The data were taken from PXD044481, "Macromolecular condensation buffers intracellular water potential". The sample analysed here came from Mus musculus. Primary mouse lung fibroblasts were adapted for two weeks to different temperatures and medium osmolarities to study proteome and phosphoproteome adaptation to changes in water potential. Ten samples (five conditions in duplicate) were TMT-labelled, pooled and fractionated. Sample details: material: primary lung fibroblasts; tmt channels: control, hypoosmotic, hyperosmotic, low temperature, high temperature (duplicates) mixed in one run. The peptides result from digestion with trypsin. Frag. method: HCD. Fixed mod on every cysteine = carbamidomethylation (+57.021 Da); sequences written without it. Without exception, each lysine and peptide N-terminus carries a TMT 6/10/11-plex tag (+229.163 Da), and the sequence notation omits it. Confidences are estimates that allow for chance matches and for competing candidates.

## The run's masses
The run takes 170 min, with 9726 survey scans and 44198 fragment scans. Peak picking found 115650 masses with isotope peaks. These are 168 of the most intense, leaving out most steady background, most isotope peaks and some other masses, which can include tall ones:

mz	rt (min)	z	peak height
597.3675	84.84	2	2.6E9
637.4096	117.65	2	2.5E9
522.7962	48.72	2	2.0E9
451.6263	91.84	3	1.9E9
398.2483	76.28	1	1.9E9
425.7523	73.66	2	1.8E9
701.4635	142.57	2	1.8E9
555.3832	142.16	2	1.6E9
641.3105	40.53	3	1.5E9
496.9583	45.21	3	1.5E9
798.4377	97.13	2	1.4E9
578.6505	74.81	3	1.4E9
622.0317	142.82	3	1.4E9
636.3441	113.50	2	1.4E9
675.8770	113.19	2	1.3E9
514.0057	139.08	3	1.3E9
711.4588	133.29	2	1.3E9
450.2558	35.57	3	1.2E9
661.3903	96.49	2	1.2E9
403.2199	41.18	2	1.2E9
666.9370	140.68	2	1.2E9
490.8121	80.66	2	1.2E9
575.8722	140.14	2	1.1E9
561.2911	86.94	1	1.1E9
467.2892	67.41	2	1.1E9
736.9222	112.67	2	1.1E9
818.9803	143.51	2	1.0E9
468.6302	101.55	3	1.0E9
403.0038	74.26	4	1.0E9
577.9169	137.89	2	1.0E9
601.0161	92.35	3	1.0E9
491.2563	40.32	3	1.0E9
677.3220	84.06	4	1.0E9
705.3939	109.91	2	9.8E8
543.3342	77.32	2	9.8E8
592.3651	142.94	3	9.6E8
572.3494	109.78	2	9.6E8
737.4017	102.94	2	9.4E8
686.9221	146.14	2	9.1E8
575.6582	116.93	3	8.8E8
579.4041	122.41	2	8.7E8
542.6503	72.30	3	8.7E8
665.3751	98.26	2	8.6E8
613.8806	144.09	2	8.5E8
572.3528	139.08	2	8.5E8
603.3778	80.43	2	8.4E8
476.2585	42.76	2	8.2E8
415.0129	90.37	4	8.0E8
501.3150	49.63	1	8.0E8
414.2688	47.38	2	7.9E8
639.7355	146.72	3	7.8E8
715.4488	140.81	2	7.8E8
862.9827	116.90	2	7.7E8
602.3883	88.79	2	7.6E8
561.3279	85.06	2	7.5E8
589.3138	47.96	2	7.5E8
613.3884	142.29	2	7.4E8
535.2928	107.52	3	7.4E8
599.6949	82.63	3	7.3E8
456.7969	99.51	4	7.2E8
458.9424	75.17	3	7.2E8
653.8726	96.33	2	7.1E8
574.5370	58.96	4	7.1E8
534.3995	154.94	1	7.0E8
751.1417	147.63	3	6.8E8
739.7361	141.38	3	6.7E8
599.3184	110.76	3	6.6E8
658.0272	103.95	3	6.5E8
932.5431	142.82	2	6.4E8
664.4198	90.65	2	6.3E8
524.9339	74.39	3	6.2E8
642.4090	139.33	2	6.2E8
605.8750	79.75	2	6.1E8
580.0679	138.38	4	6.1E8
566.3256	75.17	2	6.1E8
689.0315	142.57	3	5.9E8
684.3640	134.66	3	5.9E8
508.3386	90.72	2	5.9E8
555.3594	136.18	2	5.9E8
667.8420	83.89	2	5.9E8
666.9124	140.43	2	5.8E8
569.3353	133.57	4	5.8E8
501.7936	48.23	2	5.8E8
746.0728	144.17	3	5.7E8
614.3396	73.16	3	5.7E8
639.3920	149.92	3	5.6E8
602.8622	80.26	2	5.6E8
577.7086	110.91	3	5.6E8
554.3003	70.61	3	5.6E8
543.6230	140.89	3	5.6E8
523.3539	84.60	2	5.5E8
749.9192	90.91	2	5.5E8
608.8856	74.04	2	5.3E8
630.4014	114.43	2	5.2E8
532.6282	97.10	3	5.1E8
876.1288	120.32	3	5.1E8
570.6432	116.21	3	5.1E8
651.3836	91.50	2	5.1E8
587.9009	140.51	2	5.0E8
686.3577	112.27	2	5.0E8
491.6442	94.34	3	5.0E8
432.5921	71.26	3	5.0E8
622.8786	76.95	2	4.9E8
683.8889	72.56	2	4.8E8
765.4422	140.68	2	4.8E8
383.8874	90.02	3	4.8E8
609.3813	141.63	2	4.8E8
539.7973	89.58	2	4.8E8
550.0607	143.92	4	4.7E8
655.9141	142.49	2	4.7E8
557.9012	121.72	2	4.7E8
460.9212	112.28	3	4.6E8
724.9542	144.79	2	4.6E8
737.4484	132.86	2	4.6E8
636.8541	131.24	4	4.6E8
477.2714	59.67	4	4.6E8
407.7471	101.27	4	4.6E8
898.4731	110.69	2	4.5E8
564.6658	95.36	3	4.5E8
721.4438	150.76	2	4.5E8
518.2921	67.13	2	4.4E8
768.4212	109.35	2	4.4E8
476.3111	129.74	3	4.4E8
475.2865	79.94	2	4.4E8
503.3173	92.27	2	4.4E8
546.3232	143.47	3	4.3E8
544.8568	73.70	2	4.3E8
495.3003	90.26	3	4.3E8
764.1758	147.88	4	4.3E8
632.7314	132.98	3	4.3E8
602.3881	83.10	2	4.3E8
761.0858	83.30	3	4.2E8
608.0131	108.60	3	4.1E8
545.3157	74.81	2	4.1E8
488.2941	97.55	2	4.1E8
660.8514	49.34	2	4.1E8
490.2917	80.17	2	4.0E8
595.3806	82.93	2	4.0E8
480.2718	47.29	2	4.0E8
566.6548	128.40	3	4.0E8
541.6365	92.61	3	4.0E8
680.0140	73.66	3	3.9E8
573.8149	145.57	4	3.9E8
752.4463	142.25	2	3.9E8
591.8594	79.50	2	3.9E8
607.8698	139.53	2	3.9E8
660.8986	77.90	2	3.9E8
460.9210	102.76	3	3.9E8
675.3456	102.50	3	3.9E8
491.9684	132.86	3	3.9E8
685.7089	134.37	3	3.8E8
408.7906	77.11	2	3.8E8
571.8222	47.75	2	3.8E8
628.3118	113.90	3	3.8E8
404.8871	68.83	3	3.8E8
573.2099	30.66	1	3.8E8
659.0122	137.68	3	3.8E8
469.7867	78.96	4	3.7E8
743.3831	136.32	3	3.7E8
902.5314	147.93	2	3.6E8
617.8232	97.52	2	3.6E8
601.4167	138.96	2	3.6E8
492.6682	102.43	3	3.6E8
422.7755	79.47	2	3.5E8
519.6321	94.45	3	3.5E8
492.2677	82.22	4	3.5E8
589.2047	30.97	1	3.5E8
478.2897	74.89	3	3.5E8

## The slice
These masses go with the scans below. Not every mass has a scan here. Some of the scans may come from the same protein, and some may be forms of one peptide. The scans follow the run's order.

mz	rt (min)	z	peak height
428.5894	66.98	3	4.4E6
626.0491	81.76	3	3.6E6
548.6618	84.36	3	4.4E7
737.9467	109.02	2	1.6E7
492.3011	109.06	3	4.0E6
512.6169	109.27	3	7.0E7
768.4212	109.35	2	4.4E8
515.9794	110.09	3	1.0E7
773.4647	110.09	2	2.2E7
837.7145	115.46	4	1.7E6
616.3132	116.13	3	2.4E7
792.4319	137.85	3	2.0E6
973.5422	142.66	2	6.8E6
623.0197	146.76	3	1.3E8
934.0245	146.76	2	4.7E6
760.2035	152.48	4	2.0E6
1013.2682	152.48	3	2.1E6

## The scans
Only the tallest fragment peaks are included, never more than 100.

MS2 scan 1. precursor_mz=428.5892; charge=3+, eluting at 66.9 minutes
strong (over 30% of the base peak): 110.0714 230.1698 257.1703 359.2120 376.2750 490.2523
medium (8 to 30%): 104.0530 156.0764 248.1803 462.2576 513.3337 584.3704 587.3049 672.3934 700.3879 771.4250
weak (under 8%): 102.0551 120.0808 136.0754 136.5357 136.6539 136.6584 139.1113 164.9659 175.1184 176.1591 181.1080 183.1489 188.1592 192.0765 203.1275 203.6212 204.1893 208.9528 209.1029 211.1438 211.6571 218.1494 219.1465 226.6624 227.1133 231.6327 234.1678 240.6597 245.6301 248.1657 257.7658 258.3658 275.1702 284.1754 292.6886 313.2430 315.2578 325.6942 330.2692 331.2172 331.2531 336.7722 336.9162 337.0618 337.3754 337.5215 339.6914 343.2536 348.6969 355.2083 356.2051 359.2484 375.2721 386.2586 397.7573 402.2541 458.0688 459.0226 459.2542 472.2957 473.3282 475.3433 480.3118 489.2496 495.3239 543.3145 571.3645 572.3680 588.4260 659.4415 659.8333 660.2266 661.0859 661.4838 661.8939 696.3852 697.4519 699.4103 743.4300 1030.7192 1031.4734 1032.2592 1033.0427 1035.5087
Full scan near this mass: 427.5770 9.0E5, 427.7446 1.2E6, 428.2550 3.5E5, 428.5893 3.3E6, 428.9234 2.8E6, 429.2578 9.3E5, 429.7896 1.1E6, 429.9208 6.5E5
Leading candidate: EMPLAHK
Assignment confidence: 99%
Lower-ranked matches: none
From: Serpin H1 (Serpinh1, P19324)
Labelled peaks: 376.2750 is y1, 513.3337 is y2, 257.1703 is y2++, 584.3704 is y3, 292.6886 is y3++, 697.4519 is y4, 397.7573 is y5++, 359.2120 is b1, 490.2523 is b2, 587.3049 is b3, 700.3879 is b4, 771.4250 is b5, 359.2484 is y1-NH3, 495.3239 is y2-H2O, 284.1754 is y3-NH3++, 331.2172 is a1, 462.2576 is a2, 672.3934 is a4, 743.4300 is a5, 181.1080 is int. AH-CO, 183.1489 is int. PL-CO, 209.1029 is int. AH, 211.1438 is int. PL, 102.0551 is Imm-E, 104.0530 is Imm-M, 110.0714 is Imm-H, 230.1698 is whole tag

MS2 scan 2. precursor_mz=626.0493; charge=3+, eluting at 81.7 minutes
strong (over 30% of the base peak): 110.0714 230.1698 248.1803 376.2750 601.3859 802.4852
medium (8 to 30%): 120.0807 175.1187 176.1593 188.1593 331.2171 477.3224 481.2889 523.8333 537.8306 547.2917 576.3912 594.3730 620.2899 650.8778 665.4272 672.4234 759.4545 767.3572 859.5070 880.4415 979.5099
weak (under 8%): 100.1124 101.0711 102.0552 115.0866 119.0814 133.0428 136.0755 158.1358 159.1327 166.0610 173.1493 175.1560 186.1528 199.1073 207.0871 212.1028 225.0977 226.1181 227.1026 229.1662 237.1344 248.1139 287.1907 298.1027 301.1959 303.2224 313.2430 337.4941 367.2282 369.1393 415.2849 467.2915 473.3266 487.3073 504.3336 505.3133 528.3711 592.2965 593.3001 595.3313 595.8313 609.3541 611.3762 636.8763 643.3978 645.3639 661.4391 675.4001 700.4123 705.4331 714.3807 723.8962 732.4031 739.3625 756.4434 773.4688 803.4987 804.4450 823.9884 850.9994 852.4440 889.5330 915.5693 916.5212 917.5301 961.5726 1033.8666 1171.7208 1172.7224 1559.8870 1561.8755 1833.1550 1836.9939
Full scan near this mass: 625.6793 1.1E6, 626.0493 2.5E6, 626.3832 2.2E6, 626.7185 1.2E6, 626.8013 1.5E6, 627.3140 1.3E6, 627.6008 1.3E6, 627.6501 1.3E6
Leading candidate: TTDGKLPEVTK
Assignment confidence: 99%
Lower-ranked matches: none
From: Serpin H1 (Serpinh1, P19324)
Labelled peaks: 376.2750 is y1, 477.3224 is y2, 576.3912 is y3, 705.4331 is y4, 802.4852 is y5, 915.5693 is y6, 665.4272 is y8++, 773.4688 is y10++, 331.2171 is b1, 547.2917 is b3, 961.5726 is b5, 481.2889 is b5++, 537.8306 is b6++, 650.8778 is b8++, 700.4123 is b9++, 303.2224 is a1, 528.3711 is int. GKL, 643.3978 is int. DGKL, 102.0552 is Imm-E, 230.1698 is whole tag

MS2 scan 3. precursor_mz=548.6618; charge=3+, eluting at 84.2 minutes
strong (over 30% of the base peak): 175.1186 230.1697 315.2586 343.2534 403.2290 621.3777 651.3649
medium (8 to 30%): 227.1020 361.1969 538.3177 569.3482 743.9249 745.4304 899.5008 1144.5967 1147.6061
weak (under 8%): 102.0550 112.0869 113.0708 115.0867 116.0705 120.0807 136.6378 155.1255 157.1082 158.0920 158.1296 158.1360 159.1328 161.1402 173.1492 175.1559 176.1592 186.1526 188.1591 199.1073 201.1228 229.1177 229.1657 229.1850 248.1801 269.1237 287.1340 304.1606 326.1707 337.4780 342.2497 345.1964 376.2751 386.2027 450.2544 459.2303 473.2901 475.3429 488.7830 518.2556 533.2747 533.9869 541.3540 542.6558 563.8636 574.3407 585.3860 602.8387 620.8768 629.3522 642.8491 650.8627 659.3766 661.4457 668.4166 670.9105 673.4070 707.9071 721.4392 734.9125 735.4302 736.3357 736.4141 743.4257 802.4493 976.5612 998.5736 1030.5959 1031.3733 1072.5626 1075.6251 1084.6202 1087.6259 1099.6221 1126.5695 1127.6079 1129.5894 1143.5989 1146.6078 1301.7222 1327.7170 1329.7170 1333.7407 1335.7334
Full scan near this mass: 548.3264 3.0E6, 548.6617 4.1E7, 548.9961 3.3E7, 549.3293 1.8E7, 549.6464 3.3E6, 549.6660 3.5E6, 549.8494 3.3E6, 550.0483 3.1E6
Leading candidate: LPEVTKDVER
Assignment confidence: 99%
Lower-ranked matches: none
From: Serpin H1 (Serpinh1, P19324)
Labelled peaks: 175.1186 is y1, 304.1606 is y2, 403.2290 is y3, 518.2556 is y4, 976.5612 is y6, 488.7830 is y6++, 1075.6251 is y7, 538.3177 is y7++, 602.8387 is y8++, 1301.7222 is y9, 651.3649 is y9++, 343.2534 is b1, 569.3482 is b3, 668.4166 is b4, 563.8636 is b6++, 621.3777 is b7++, 670.9105 is b8++, 735.4302 is b9++, 157.1082 is y1-H2O, 158.0920 is y1-NH3, 287.1340 is y2-NH3, 386.2027 is y3-NH3, 642.8491 is y9-NH3++, 315.2586 is a1, 541.3540 is a3, 542.6558 is precursor-H2O+++, 199.1073 is int. PE-CO, 201.1228 is int. VT, 227.1020 is int. PE, 229.1177 is int. EV, 326.1707 is int. PEV, 473.2901 is int. KD, 574.3407 is int. TKD, 673.4070 is int. VTKD, 899.5008 is int. PEVTKD, 102.0550 is Imm-E, 112.0869 is Imm-R-NH3, 230.1697 is whole tag

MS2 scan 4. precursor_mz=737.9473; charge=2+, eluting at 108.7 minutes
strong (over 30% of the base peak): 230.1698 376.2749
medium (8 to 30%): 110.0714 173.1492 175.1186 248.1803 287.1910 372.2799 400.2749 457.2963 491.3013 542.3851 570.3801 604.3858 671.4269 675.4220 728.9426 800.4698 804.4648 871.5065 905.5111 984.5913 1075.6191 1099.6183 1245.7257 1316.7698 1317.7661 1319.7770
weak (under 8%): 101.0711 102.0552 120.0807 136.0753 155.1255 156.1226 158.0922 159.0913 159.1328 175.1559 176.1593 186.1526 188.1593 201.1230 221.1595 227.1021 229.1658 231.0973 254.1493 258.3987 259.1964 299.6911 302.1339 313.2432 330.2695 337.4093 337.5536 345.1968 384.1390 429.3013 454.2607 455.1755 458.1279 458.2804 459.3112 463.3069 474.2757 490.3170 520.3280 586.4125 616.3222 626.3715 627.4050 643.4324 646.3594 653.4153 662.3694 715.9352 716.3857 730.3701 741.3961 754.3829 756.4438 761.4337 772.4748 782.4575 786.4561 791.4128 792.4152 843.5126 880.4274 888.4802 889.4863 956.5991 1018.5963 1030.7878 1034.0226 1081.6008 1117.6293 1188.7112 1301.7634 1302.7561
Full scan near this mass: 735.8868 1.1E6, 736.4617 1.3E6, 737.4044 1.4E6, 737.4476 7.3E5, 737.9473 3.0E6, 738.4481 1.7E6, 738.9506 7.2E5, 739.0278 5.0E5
Leading candidate: GLGLTEAIDK
Assignment confidence: 99%
Lower-ranked matches: none
From: Serpin H1 (Serpinh1, P19324)
Labelled peaks: 376.2749 is y1, 491.3013 is y2, 604.3858 is y3, 675.4220 is y4, 804.4648 is y5, 905.5111 is y6, 1018.5963 is y7, 1075.6191 is y8, 1188.7112 is y9, 287.1910 is b1, 400.2749 is b2, 457.2963 is b3, 570.3801 is b4, 671.4269 is b5, 800.4698 is b6, 871.5065 is b7, 984.5913 is b8, 1099.6183 is b9, 474.2757 is y2-NH3, 786.4561 is y5-H2O, 888.4802 is y6-NH3, 653.4153 is b5-H2O, 782.4575 is b6-H2O, 1081.6008 is b9-H2O, 259.1964 is a1, 372.2799 is a2, 429.3013 is a3, 542.3851 is a4, 643.4324 is a5, 772.4748 is a6, 843.5126 is a7, 956.5991 is a8, 728.9426 is precursor-H2O++, 231.0973 is int. TE, 302.1339 is int. TEA, 102.0552 is Imm-E, 230.1698 is whole tag, 889.4863 is y6-NH3 M+1

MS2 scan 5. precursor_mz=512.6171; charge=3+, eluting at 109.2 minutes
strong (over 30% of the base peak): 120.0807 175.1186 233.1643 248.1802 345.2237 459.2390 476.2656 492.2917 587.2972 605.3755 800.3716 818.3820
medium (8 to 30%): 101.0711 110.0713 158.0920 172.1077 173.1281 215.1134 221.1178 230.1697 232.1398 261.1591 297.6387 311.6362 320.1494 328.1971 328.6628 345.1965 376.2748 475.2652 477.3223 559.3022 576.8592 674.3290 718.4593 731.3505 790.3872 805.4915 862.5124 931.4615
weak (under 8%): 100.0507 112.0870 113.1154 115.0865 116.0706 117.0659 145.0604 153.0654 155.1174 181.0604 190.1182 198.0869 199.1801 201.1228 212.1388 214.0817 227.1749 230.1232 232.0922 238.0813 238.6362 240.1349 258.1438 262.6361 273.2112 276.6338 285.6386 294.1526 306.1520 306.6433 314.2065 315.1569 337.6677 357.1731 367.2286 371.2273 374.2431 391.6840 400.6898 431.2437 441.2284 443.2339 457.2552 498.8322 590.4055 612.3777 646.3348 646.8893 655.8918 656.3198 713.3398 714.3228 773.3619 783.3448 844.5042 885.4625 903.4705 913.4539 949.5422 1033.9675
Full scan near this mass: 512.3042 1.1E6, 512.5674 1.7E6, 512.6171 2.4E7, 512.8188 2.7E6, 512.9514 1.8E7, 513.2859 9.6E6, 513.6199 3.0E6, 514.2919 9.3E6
Leading candidate: DNQSGSLLFIGR
Assignment confidence: 99%
Lower-ranked matches: none
From: Serpin H1 (Serpinh1, P19324)
Labelled peaks: 175.1186 is y1, 232.1398 is y2, 345.2237 is y3, 492.2917 is y4, 605.3755 is y5, 718.4593 is y6, 805.4915 is y7, 862.5124 is y8, 949.5422 is y9, 345.1965 is b1, 459.2390 is b2, 587.2972 is b3, 674.3290 is b4, 731.3505 is b5, 818.3820 is b6, 931.4615 is b7, 158.0920 is y1-NH3, 215.1134 is y2-NH3, 328.1971 is y3-NH3, 475.2652 is y4-NH3, 844.5042 is y8-H2O, 441.2284 is b2-H2O, 656.3198 is b4-H2O, 713.3398 is b5-H2O, 714.3228 is b5-NH3, 800.3716 is b6-H2O, 913.4539 is b7-H2O, 431.2437 is a2, 559.3022 is a3, 646.3348 is a4, 790.3872 is a6, 903.4705 is a7, 117.0659 is int. SG-CO, 145.0604 is int. SG, 173.1281 is int. SL-CO, 199.1801 is int. LL-CO, 201.1228 is int. SL, 214.0817 is int. SGS-H2O, 227.1749 is int. LL, 232.0922 is int. SGS, 233.1643 is int. LF-CO, 240.1349 is int. GSL-H2O, 258.1438 is int. GSL, 261.1591 is int. LF, 314.2065 is int. SLL, 371.2273 is int. GSLL, 374.2431 is int. LLF, 101.0711 is Imm-Q, 112.0870 is Imm-R-NH3, 120.0807 is Imm-F, 230.1697 is whole tag

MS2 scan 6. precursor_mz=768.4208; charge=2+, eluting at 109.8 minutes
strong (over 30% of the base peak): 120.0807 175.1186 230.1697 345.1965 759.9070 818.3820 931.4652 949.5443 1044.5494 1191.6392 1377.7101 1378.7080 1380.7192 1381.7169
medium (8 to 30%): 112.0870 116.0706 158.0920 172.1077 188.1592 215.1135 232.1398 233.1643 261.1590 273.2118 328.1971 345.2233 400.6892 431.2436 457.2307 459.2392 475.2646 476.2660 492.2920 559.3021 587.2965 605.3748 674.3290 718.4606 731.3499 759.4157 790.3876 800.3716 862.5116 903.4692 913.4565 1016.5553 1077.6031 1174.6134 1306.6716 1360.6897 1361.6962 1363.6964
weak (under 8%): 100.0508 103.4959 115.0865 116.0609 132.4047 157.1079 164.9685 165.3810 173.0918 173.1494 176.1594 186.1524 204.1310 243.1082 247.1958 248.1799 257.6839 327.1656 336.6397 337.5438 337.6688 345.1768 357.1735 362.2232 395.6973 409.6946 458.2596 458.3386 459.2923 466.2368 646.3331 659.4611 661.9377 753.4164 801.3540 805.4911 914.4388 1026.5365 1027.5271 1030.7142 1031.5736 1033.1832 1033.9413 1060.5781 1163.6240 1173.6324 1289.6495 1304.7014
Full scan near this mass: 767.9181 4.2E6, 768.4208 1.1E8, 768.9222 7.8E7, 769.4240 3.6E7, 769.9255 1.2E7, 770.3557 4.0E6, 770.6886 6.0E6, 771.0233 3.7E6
Same neutral mass as scan 5, in a different charge state. The peaks in common include that scan's y2, y3, y4, y5, y6, y7, y8 and y9.
Leading candidate: DNQSGSLLFIGR
Assignment confidence: 99%
Lower-ranked matches: none
From: Serpin H1 (Serpinh1, P19324)
Labelled peaks: 175.1186 is y1, 232.1398 is y2, 345.2233 is y3, 492.2920 is y4, 605.3748 is y5, 718.4606 is y6, 805.4911 is y7, 862.5116 is y8, 949.5443 is y9, 1077.6031 is y10, 345.1965 is b1, 459.2392 is b2, 587.2965 is b3, 674.3290 is b4, 731.3499 is b5, 818.3820 is b6, 931.4652 is b7, 1044.5494 is b8, 1304.7014 is b10, 157.1079 is y1-H2O, 158.0920 is y1-NH3, 215.1135 is y2-NH3, 328.1971 is y3-NH3, 475.2646 is y4-NH3, 1060.5781 is y10-NH3, 800.3716 is b6-H2O, 801.3540 is b6-NH3, 913.4565 is b7-H2O, 914.4388 is b7-NH3, 1026.5365 is b8-H2O, 1027.5271 is b8-NH3, 431.2436 is a2, 559.3021 is a3, 646.3331 is a4, 790.3876 is a6, 903.4692 is a7, 1016.5553 is a8, 759.4157 is precursor-H2O++, 759.9070 is precursor-NH3++, 233.1643 is int. LF-CO, 243.1082 is int. NQ, 261.1590 is int. LF, 345.1768 is int. SGSL, 112.0870 is Imm-R-NH3, 120.0807 is Imm-F, 230.1697 is whole tag

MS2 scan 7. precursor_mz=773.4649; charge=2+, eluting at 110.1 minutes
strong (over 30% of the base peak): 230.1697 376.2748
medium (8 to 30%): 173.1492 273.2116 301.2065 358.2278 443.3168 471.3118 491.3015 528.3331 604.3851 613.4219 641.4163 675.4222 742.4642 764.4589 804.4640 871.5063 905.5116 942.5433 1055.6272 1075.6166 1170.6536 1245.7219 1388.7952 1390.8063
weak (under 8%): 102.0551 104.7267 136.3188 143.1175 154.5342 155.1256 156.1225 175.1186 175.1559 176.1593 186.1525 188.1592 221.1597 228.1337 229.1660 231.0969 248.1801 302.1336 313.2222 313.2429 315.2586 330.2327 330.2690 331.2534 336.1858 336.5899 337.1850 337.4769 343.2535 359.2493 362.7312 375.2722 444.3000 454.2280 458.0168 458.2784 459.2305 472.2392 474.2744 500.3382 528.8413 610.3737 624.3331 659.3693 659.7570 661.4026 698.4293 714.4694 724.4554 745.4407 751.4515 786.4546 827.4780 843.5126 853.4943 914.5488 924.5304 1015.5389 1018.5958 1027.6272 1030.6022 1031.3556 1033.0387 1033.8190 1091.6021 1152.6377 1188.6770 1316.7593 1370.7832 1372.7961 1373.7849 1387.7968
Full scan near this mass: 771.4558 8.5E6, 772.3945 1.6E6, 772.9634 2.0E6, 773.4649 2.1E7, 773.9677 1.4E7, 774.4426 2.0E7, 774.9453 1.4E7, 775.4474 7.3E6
Relative to scan 4, this peptide measures about 71.04 Da heavier. Shared peaks include that scan's y1, y2, y3, y4, y5, y6, y7 and y8. Shifted by that mass: that scan's b1 to 358.2278 (b2 here), b2 to 471.3118 (b3 here), b3 to 528.3331 (b4 here), b4 to 641.4163 (b5 here), b5 to 742.4642 (b6 here).
Leading candidate: AGLGLTEAIDK
Assignment confidence: 99%
Lower-ranked matches: none
From: Serpin H1 (Serpinh1, P19324)
Labelled peaks: 376.2748 is y1, 491.3015 is y2, 604.3851 is y3, 675.4222 is y4, 804.4640 is y5, 905.5116 is y6, 1018.5958 is y7, 1075.6166 is y8, 1245.7219 is y10, 301.2065 is b1, 358.2278 is b2, 471.3118 is b3, 528.3331 is b4, 641.4163 is b5, 742.4642 is b6, 871.5063 is b7, 942.5433 is b8, 1055.6272 is b9, 1170.6536 is b10, 359.2493 is y1-NH3, 474.2744 is y2-NH3, 786.4546 is y5-H2O, 724.4554 is b6-H2O, 853.4943 is b7-H2O, 924.5304 is b8-H2O, 1152.6377 is b10-H2O, 273.2116 is a1, 330.2327 is a2, 443.3168 is a3, 500.3382 is a4, 613.4219 is a5, 714.4694 is a6, 843.5126 is a7, 914.5488 is a8, 1027.6272 is a9, 764.4589 is precursor-H2O++, 228.1337 is int. GLG, 231.0969 is int. TE, 302.1336 is int. TEA, 102.0551 is Imm-E, 230.1697 is whole tag

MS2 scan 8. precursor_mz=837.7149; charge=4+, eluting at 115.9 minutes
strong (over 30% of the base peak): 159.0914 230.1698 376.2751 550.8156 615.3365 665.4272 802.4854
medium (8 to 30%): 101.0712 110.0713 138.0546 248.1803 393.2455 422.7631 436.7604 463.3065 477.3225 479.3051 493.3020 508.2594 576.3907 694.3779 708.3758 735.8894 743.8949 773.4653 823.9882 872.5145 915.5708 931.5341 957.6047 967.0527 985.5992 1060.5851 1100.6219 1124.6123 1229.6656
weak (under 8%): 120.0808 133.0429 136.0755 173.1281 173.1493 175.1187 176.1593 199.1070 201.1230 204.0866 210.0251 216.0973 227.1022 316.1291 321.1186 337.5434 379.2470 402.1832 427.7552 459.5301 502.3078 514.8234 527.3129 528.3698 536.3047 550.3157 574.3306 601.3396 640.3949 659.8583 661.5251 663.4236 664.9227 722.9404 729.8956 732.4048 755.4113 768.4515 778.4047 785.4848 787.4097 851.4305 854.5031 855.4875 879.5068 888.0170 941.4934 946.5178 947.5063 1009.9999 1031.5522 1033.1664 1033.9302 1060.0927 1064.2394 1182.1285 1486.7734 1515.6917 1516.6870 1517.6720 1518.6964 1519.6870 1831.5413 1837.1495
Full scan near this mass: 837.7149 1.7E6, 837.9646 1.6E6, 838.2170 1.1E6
Relative to scan 2, this peptide measures about 1471.70 Da heavier. The peaks in common include that scan's y1, y2, y3, y5, y6, y8++ and y10++.
Leading candidate: RSALQSIN[+0.9840]EWASQTTDGKLPEVTK
Assignment confidence: 99%
Lower-ranked matches: none
From: Serpin H1 (Serpinh1, P19324)
Labelled peaks: 376.2751 is y1, 477.3225 is y2, 576.3907 is y3, 802.4854 is y5, 915.5708 is y6, 665.4272 is y8++, 722.9404 is y9++, 773.4653 is y10++, 823.9882 is y11++, 888.0170 is y12++, 931.5341 is y13++, 967.0527 is y14++, 1060.0927 is y15++, 1124.6123 is y16++, 1182.1285 is y17++, 785.4848 is b5, 393.2455 is b5++, 872.5145 is b6, 436.7604 is b6++, 985.5992 is b7, 493.3020 is b7++, 1100.6219 is b8, 550.8156 is b8++, 1229.6656 is b9, 615.3365 is b9++, 708.3758 is b10++, 1486.7734 is b11, 743.8949 is b11++, 787.4097 is b12++, 1009.9999 is b16++, 879.5068 is y12-NH3++, 527.3129 is b3-NH3, 640.3949 is b4-NH3, 768.4515 is b5-NH3, 854.5031 is b6-H2O, 855.4875 is b6-NH3, 427.7552 is b6-H2O++, 778.4047 is b12-H2O++, 957.6047 is a7, 173.1281 is int. SI-CO, 199.1070 is int. PE-CO, 201.1230 is int. SI, 216.0973 is int. QS, 227.1022 is int. PE, 316.1291 is int. EW, 528.3698 is int. GKL, 101.0712 is Imm-Q, 159.0914 is Imm-W, 230.1698 is whole tag, 1060.5851 is y15++ M+1

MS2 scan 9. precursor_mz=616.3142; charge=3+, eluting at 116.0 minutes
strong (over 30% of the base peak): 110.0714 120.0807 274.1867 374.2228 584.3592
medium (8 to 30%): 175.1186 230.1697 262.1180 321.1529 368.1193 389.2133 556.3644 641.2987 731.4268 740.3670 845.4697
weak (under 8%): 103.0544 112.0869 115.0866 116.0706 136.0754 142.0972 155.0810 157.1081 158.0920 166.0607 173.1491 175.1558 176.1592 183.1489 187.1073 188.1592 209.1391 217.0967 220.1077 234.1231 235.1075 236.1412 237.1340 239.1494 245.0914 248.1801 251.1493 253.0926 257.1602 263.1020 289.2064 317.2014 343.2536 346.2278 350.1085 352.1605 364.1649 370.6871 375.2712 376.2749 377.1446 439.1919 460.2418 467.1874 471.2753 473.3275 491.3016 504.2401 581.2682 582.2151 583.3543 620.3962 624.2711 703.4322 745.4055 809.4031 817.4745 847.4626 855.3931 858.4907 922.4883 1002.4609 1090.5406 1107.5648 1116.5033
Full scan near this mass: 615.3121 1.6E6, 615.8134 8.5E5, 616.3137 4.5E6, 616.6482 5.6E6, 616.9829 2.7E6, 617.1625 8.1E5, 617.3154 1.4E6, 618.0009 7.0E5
Leading candidate: SGPLFNFDVHDDVR
Assignment confidence: 99%
Lower-ranked matches: none
From: Protein FAM50A (Fam50a, Q9WV03)
Labelled peaks: 175.1186 is y1, 274.1867 is y2, 389.2133 is y3, 504.2401 is y4, 641.2987 is y5, 321.1529 is y5++, 740.3670 is y6, 370.6871 is y6++, 855.3931 is y7, 1002.4609 is y8, 1116.5033 is y9, 317.2014 is b1, 374.2228 is b2, 471.2753 is b3, 584.3592 is b4, 731.4268 is b5, 845.4697 is b6, 1107.5648 is b8, 157.1081 is y1-H2O, 158.0920 is y1-NH3, 257.1602 is y2-NH3, 624.2711 is y5-NH3, 1090.5406 is b8-NH3, 289.2064 is a1, 346.2278 is a2, 556.3644 is a4, 703.4322 is a5, 817.4745 is a6, 155.0810 is int. GP, 209.1391 is int. VH-CO, 234.1231 is int. FN-CO, 235.1075 is int. FD-CO, 237.1340 is int. VH, 253.0926 is int. HD, 262.1180 is int. FN, 263.1020 is int. FD, 352.1605 is int. DVH, 368.1193 is int. HDD, 377.1446 is int. NFD, 467.1874 is int. DVHD, 110.0714 is Imm-H, 112.0869 is Imm-R-NH3, 120.0807 is Imm-F, 230.1697 is whole tag

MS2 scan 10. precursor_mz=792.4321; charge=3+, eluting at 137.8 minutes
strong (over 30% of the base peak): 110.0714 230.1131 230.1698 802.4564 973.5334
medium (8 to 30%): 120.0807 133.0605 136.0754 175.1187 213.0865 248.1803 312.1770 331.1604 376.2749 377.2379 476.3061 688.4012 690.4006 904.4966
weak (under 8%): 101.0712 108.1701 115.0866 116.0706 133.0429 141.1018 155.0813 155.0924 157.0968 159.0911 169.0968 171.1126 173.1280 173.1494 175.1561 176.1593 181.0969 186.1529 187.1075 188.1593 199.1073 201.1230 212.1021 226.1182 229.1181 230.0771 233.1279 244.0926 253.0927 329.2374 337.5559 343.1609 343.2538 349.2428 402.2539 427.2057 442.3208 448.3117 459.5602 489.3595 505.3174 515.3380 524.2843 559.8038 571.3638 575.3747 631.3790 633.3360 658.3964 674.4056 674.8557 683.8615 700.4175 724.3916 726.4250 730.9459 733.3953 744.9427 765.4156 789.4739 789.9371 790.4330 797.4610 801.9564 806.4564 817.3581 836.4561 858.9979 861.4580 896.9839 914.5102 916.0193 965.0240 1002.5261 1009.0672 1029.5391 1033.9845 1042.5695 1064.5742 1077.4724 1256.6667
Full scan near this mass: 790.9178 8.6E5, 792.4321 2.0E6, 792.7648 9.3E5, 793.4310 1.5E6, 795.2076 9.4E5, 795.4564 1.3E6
Leading candidate: FVVDVDKNIDINDVTPN
Assignment confidence: 99%
Lower-ranked matches: none
From: 26S proteasome regulatory subunit 8 (Psmc5, P62196)
Labelled peaks: 133.0605 is y1, 230.1131 is y2, 331.1604 is y3, 377.2379 is b1, 476.3061 is b2, 575.3747 is b3, 690.4006 is b4, 789.4739 is b5, 904.4966 is b6, 631.3790 is b7++, 688.4012 is b8++, 744.9427 is b9++, 802.4564 is b10++, 858.9979 is b11++, 916.0193 is b12++, 973.5334 is b13++, 212.1021 is y2-H2O, 213.0865 is y2-NH3, 965.0240 is b13-NH3++, 349.2428 is a1, 448.3117 is a2, 171.1126 is int. TP-CO, 173.1280 is int. VT-CO, 181.0969 is int. TP-H2O, 199.1073 is int. TP, 201.1230 is int. VT, 229.1181 is int. ID, 230.0771 is int. ND, 343.1609 is int. NID, 700.4175 is int. DKNI, 120.0807 is Imm-F, 230.1698 is whole tag

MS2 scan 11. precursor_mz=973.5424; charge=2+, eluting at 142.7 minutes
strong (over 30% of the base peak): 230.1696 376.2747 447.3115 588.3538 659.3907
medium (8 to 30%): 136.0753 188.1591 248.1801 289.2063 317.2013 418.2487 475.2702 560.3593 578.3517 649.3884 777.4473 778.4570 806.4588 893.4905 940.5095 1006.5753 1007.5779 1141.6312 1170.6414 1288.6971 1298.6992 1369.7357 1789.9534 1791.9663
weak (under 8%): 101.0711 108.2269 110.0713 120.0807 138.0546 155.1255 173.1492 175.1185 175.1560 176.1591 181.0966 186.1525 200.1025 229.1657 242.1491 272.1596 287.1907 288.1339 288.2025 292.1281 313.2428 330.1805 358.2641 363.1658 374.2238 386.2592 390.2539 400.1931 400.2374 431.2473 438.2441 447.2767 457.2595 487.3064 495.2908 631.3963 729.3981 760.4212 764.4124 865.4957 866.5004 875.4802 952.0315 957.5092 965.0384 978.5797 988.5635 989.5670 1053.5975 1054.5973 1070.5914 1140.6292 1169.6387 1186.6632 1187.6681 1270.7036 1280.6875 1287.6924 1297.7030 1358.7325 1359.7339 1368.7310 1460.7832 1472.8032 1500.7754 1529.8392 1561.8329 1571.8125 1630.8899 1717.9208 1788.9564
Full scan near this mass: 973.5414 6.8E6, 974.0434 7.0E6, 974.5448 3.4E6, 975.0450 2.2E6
Leading candidate: STGLAFSLYQAMAK
Assignment confidence: 99%
Lower-ranked matches: none
From: Serpin H1 (Serpinh1, P19324)
Labelled peaks: 376.2747 is y1, 447.3115 is y2, 578.3517 is y3, 649.3884 is y4, 777.4473 is y5, 940.5095 is y6, 1053.5975 is y7, 1140.6292 is y8, 1287.6924 is y9, 1358.7325 is y10, 317.2013 is b1, 418.2487 is b2, 475.2702 is b3, 588.3538 is b4, 659.3907 is b5, 806.4588 is b6, 893.4905 is b7, 1006.5753 is b8, 1169.6387 is b9, 1297.7030 is b10, 1368.7310 is b11, 358.2641 is y1-H2O, 760.4212 is y5-NH3, 400.2374 is b2-H2O, 457.2595 is b3-H2O, 875.4802 is b7-H2O, 988.5635 is b8-H2O, 289.2063 is a1, 390.2539 is a2, 447.2767 is a3, 560.3593 is a4, 631.3963 is a5, 865.4957 is a7, 978.5797 is a8, 200.1025 is int. QA, 242.1491 is int. GLA, 272.1596 is int. TGL, 292.1281 is int. YQ, 363.1658 is int. YQA, 101.0711 is Imm-Q, 120.0807 is Imm-F, 136.0753 is Imm-Y, 230.1696 is whole tag, 989.5670 is b8-H2O M+1, 1007.5779 is b8 M+1, 1054.5973 is y7 M+1, 1298.6992 is b10 M+1

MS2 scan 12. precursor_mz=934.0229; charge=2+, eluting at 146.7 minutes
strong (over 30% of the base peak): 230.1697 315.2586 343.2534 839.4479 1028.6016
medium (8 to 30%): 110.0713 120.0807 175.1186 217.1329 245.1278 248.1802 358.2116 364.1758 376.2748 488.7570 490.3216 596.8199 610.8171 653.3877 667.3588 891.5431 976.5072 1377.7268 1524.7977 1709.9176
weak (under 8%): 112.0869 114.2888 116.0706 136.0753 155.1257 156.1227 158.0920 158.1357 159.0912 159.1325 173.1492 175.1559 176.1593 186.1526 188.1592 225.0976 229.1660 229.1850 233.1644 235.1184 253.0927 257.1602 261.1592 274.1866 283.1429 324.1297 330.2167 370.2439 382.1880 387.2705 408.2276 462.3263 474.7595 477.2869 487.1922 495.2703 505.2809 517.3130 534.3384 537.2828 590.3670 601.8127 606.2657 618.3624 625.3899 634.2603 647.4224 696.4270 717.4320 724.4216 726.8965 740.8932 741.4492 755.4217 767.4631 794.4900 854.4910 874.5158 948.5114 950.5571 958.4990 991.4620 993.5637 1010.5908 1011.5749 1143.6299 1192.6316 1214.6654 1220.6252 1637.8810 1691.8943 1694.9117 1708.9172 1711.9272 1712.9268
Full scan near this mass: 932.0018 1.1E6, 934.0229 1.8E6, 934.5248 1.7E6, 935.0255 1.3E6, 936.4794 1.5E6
Leading candidate: LFYADHPFIFLVR
Assignment confidence: 99%
Lower-ranked matches: none
From: Serpin H1 (Serpinh1, P19324)
Labelled peaks: 175.1186 is y1, 274.1866 is y2, 387.2705 is y3, 534.3384 is y4, 647.4224 is y5, 794.4900 is y6, 891.5431 is y7, 1028.6016 is y8, 1143.6299 is y9, 1214.6654 is y10, 1377.7268 is y11, 1524.7977 is y12, 343.2534 is b1, 490.3216 is b2, 653.3877 is b3, 724.4216 is b4, 839.4479 is b5, 976.5072 is b6, 488.7570 is b6++, 537.2828 is b7++, 1220.6252 is b8, 610.8171 is b8++, 667.3588 is b9++, 740.8932 is b10++, 158.0920 is y1-NH3, 257.1602 is y2-NH3, 370.2439 is y3-NH3, 517.3130 is y4-NH3, 874.5158 is y7-NH3, 1011.5749 is y8-NH3, 958.4990 is b6-H2O, 601.8127 is b8-H2O++, 315.2586 is a1, 462.3263 is a2, 625.3899 is a3, 696.4270 is a4, 948.5114 is a6, 1192.6316 is a8, 217.1329 is int. PF-CO, 225.0976 is int. DH-CO, 233.1644 is int. FI-CO, 235.1184 is int. HP, 245.1278 is int. PF, 253.0927 is int. DH, 261.1592 is int. FI, 324.1297 is int. ADH, 358.2116 is int. PFI, 382.1880 is int. HPF, 408.2276 is int. FIF, 487.1922 is int. YADH, 495.2703 is int. HPFI, 505.2809 is int. PFIF, 618.3624 is int. PFIFL, 717.4320 is int. PFIFLV, 110.0713 is Imm-H, 112.0869 is Imm-R-NH3, 120.0807 is Imm-F, 136.0753 is Imm-Y, 230.1697 is whole tag

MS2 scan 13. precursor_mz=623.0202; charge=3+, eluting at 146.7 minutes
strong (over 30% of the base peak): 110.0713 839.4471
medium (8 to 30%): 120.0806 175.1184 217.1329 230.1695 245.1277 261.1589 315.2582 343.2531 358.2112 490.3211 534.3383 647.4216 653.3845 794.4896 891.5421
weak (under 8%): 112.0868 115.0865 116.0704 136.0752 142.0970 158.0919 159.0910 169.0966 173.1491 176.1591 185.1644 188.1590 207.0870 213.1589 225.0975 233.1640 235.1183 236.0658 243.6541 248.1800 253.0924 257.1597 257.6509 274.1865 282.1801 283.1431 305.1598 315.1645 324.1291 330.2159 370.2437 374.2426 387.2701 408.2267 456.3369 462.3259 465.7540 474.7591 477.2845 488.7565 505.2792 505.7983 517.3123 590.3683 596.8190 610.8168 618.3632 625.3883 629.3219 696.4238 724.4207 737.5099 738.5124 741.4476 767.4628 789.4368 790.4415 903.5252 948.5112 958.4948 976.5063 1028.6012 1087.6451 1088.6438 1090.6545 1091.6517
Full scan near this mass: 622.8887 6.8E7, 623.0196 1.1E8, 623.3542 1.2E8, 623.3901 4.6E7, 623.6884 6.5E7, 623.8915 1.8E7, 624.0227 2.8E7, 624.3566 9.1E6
Same neutral mass as scan 12, in a different charge state and at about the same time. Recurring here: that scan's y1, y2, y3, y4, y5, y6, y7 and y8.
Leading candidate: LFYADHPFIFLVR
Assignment confidence: 99%
Lower-ranked matches: none
From: Serpin H1 (Serpinh1, P19324)
Labelled peaks: 175.1184 is y1, 274.1865 is y2, 387.2701 is y3, 534.3383 is y4, 647.4216 is y5, 794.4896 is y6, 891.5421 is y7, 1028.6012 is y8, 343.2531 is b1, 490.3211 is b2, 653.3845 is b3, 724.4207 is b4, 839.4471 is b5, 976.5063 is b6, 488.7565 is b6++, 610.8168 is b8++, 158.0919 is y1-NH3, 257.1597 is y2-NH3, 370.2437 is y3-NH3, 517.3123 is y4-NH3, 958.4948 is b6-H2O, 315.2582 is a1, 462.3259 is a2, 625.3883 is a3, 696.4238 is a4, 948.5112 is a6, 185.1644 is int. LV-CO, 213.1589 is int. LV, 217.1329 is int. PF-CO, 225.0975 is int. DH-CO, 233.1640 is int. FI-CO, 235.1183 is int. HP, 245.1277 is int. PF, 253.0924 is int. DH, 261.1589 is int. FI, 324.1291 is int. ADH, 358.2112 is int. PFI, 374.2426 is int. IFL, 408.2267 is int. FIF, 505.2792 is int. PFIF, 618.3632 is int. PFIFL, 110.0713 is Imm-H, 112.0868 is Imm-R-NH3, 120.0806 is Imm-F, 136.0752 is Imm-Y, 230.1695 is whole tag

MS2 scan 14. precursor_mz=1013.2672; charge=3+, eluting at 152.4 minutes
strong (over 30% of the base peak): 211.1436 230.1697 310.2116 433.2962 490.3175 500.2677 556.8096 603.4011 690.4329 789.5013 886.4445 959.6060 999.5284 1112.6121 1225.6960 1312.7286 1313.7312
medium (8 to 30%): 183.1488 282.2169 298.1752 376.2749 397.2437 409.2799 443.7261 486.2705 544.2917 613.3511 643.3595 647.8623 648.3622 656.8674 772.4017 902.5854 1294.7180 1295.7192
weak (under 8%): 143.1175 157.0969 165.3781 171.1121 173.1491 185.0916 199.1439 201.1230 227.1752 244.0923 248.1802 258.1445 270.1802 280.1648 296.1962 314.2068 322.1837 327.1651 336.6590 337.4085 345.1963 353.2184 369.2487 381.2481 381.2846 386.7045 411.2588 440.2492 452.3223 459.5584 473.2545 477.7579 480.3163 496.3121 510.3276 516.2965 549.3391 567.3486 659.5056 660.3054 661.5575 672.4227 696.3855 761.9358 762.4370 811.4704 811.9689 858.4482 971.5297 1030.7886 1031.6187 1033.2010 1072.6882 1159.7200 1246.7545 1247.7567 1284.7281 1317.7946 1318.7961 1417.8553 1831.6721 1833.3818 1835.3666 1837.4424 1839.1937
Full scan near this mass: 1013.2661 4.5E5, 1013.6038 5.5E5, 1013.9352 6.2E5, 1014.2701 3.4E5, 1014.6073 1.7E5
Leading candidate: DQAVENILLSPLVVASSLGLVSLGGK
Assignment confidence: 99%
Lower-ranked matches: none
From: Serpin H1 (Serpinh1, P19324)
Labelled peaks: 376.2749 is y1, 433.2962 is y2, 490.3175 is y3, 603.4011 is y4, 690.4329 is y5, 789.5013 is y6, 902.5854 is y7, 959.6060 is y8, 1072.6882 is y9, 1159.7200 is y10, 1246.7545 is y11, 1317.7946 is y12, 1247.7567 is y23++, 345.1963 is b1, 473.2545 is b2, 544.2917 is b3, 643.3595 is b4, 772.4017 is b5, 886.4445 is b6, 999.5284 is b7, 1112.6121 is b8, 1225.6960 is b9, 1312.7286 is b10, 672.4227 is y5-H2O, 1294.7180 is b10-H2O, 516.2965 is a3, 858.4482 is a6, 971.5297 is a7, 1284.7281 is a10, 143.1175 is int. AV-CO, 157.0969 is int. SP-CO, 171.1121 is int. AV, 183.1488 is int. PL-CO, 185.0916 is int. SP, 199.1439 is int. VV, 201.1230 is int. LS, 211.1436 is int. PL, 227.1752 is int. IL, 244.0923 is int. EN, 258.1445 is int. VAS, 270.1802 is int. VVA, 280.1648 is int. LSP-H2O, 296.1962 is int. LLS-H2O, 298.1752 is int. LSP, 310.2116 is int. PLV, 314.2068 is int. LLS, 397.2437 is int. SPLV, 409.2799 is int. PLVV, 411.2588 is int. LLSP, 480.3163 is int. PLVVA, 567.3486 is int. PLVVAS, 230.1697 is whole tag, 1295.7192 is b10-H2O M+1, 1313.7312 is b10 M+1, 1318.7961 is y12 M+1

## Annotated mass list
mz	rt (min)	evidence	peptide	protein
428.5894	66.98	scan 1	EMPLAHK	Serpinh1
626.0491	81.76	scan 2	TTDGKLPEVTK	Serpinh1
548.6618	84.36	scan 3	LPEVTKDVER	Serpinh1
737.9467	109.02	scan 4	GLGLTEAIDK	Serpinh1
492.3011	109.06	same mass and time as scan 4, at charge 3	GLGLTEAIDK	Serpinh1
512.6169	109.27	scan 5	DNQSGSLLFIGR	Serpinh1
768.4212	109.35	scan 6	DNQSGSLLFIGR	Serpinh1
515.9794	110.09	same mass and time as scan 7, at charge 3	AGLGLTEAIDK	Serpinh1
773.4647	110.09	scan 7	AGLGLTEAIDK	Serpinh1
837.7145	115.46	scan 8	RSALQSIN[+0.9840]EWASQTTDGKLPEVTK	Serpinh1
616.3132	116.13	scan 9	SGPLFNFDVHDDVR	Fam50a
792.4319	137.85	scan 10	FVVDVDKNIDINDVTPN	Psmc5
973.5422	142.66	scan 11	STGLAFSLYQAMAK	Serpinh1
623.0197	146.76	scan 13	LFYADHPFIFLVR	Serpinh1
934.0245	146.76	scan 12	LFYADHPFIFLVR	Serpinh1
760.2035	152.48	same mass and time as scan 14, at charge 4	DQAVENILLSPLVVASSLGLVSLGGK	Serpinh1
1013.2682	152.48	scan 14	DQAVENILLSPLVVASSLGLVSLGGK	Serpinh1

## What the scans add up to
- Scans 1, 2, 3, 4, 5, 6, 7, 8, 11, 12, 13 and 14: 10 peptides of Serpin H1 (Serpinh1, P19324). These scans cover residues 46-85, 166-193, 256-262, 321-331 and 380-404 of its 417 residues.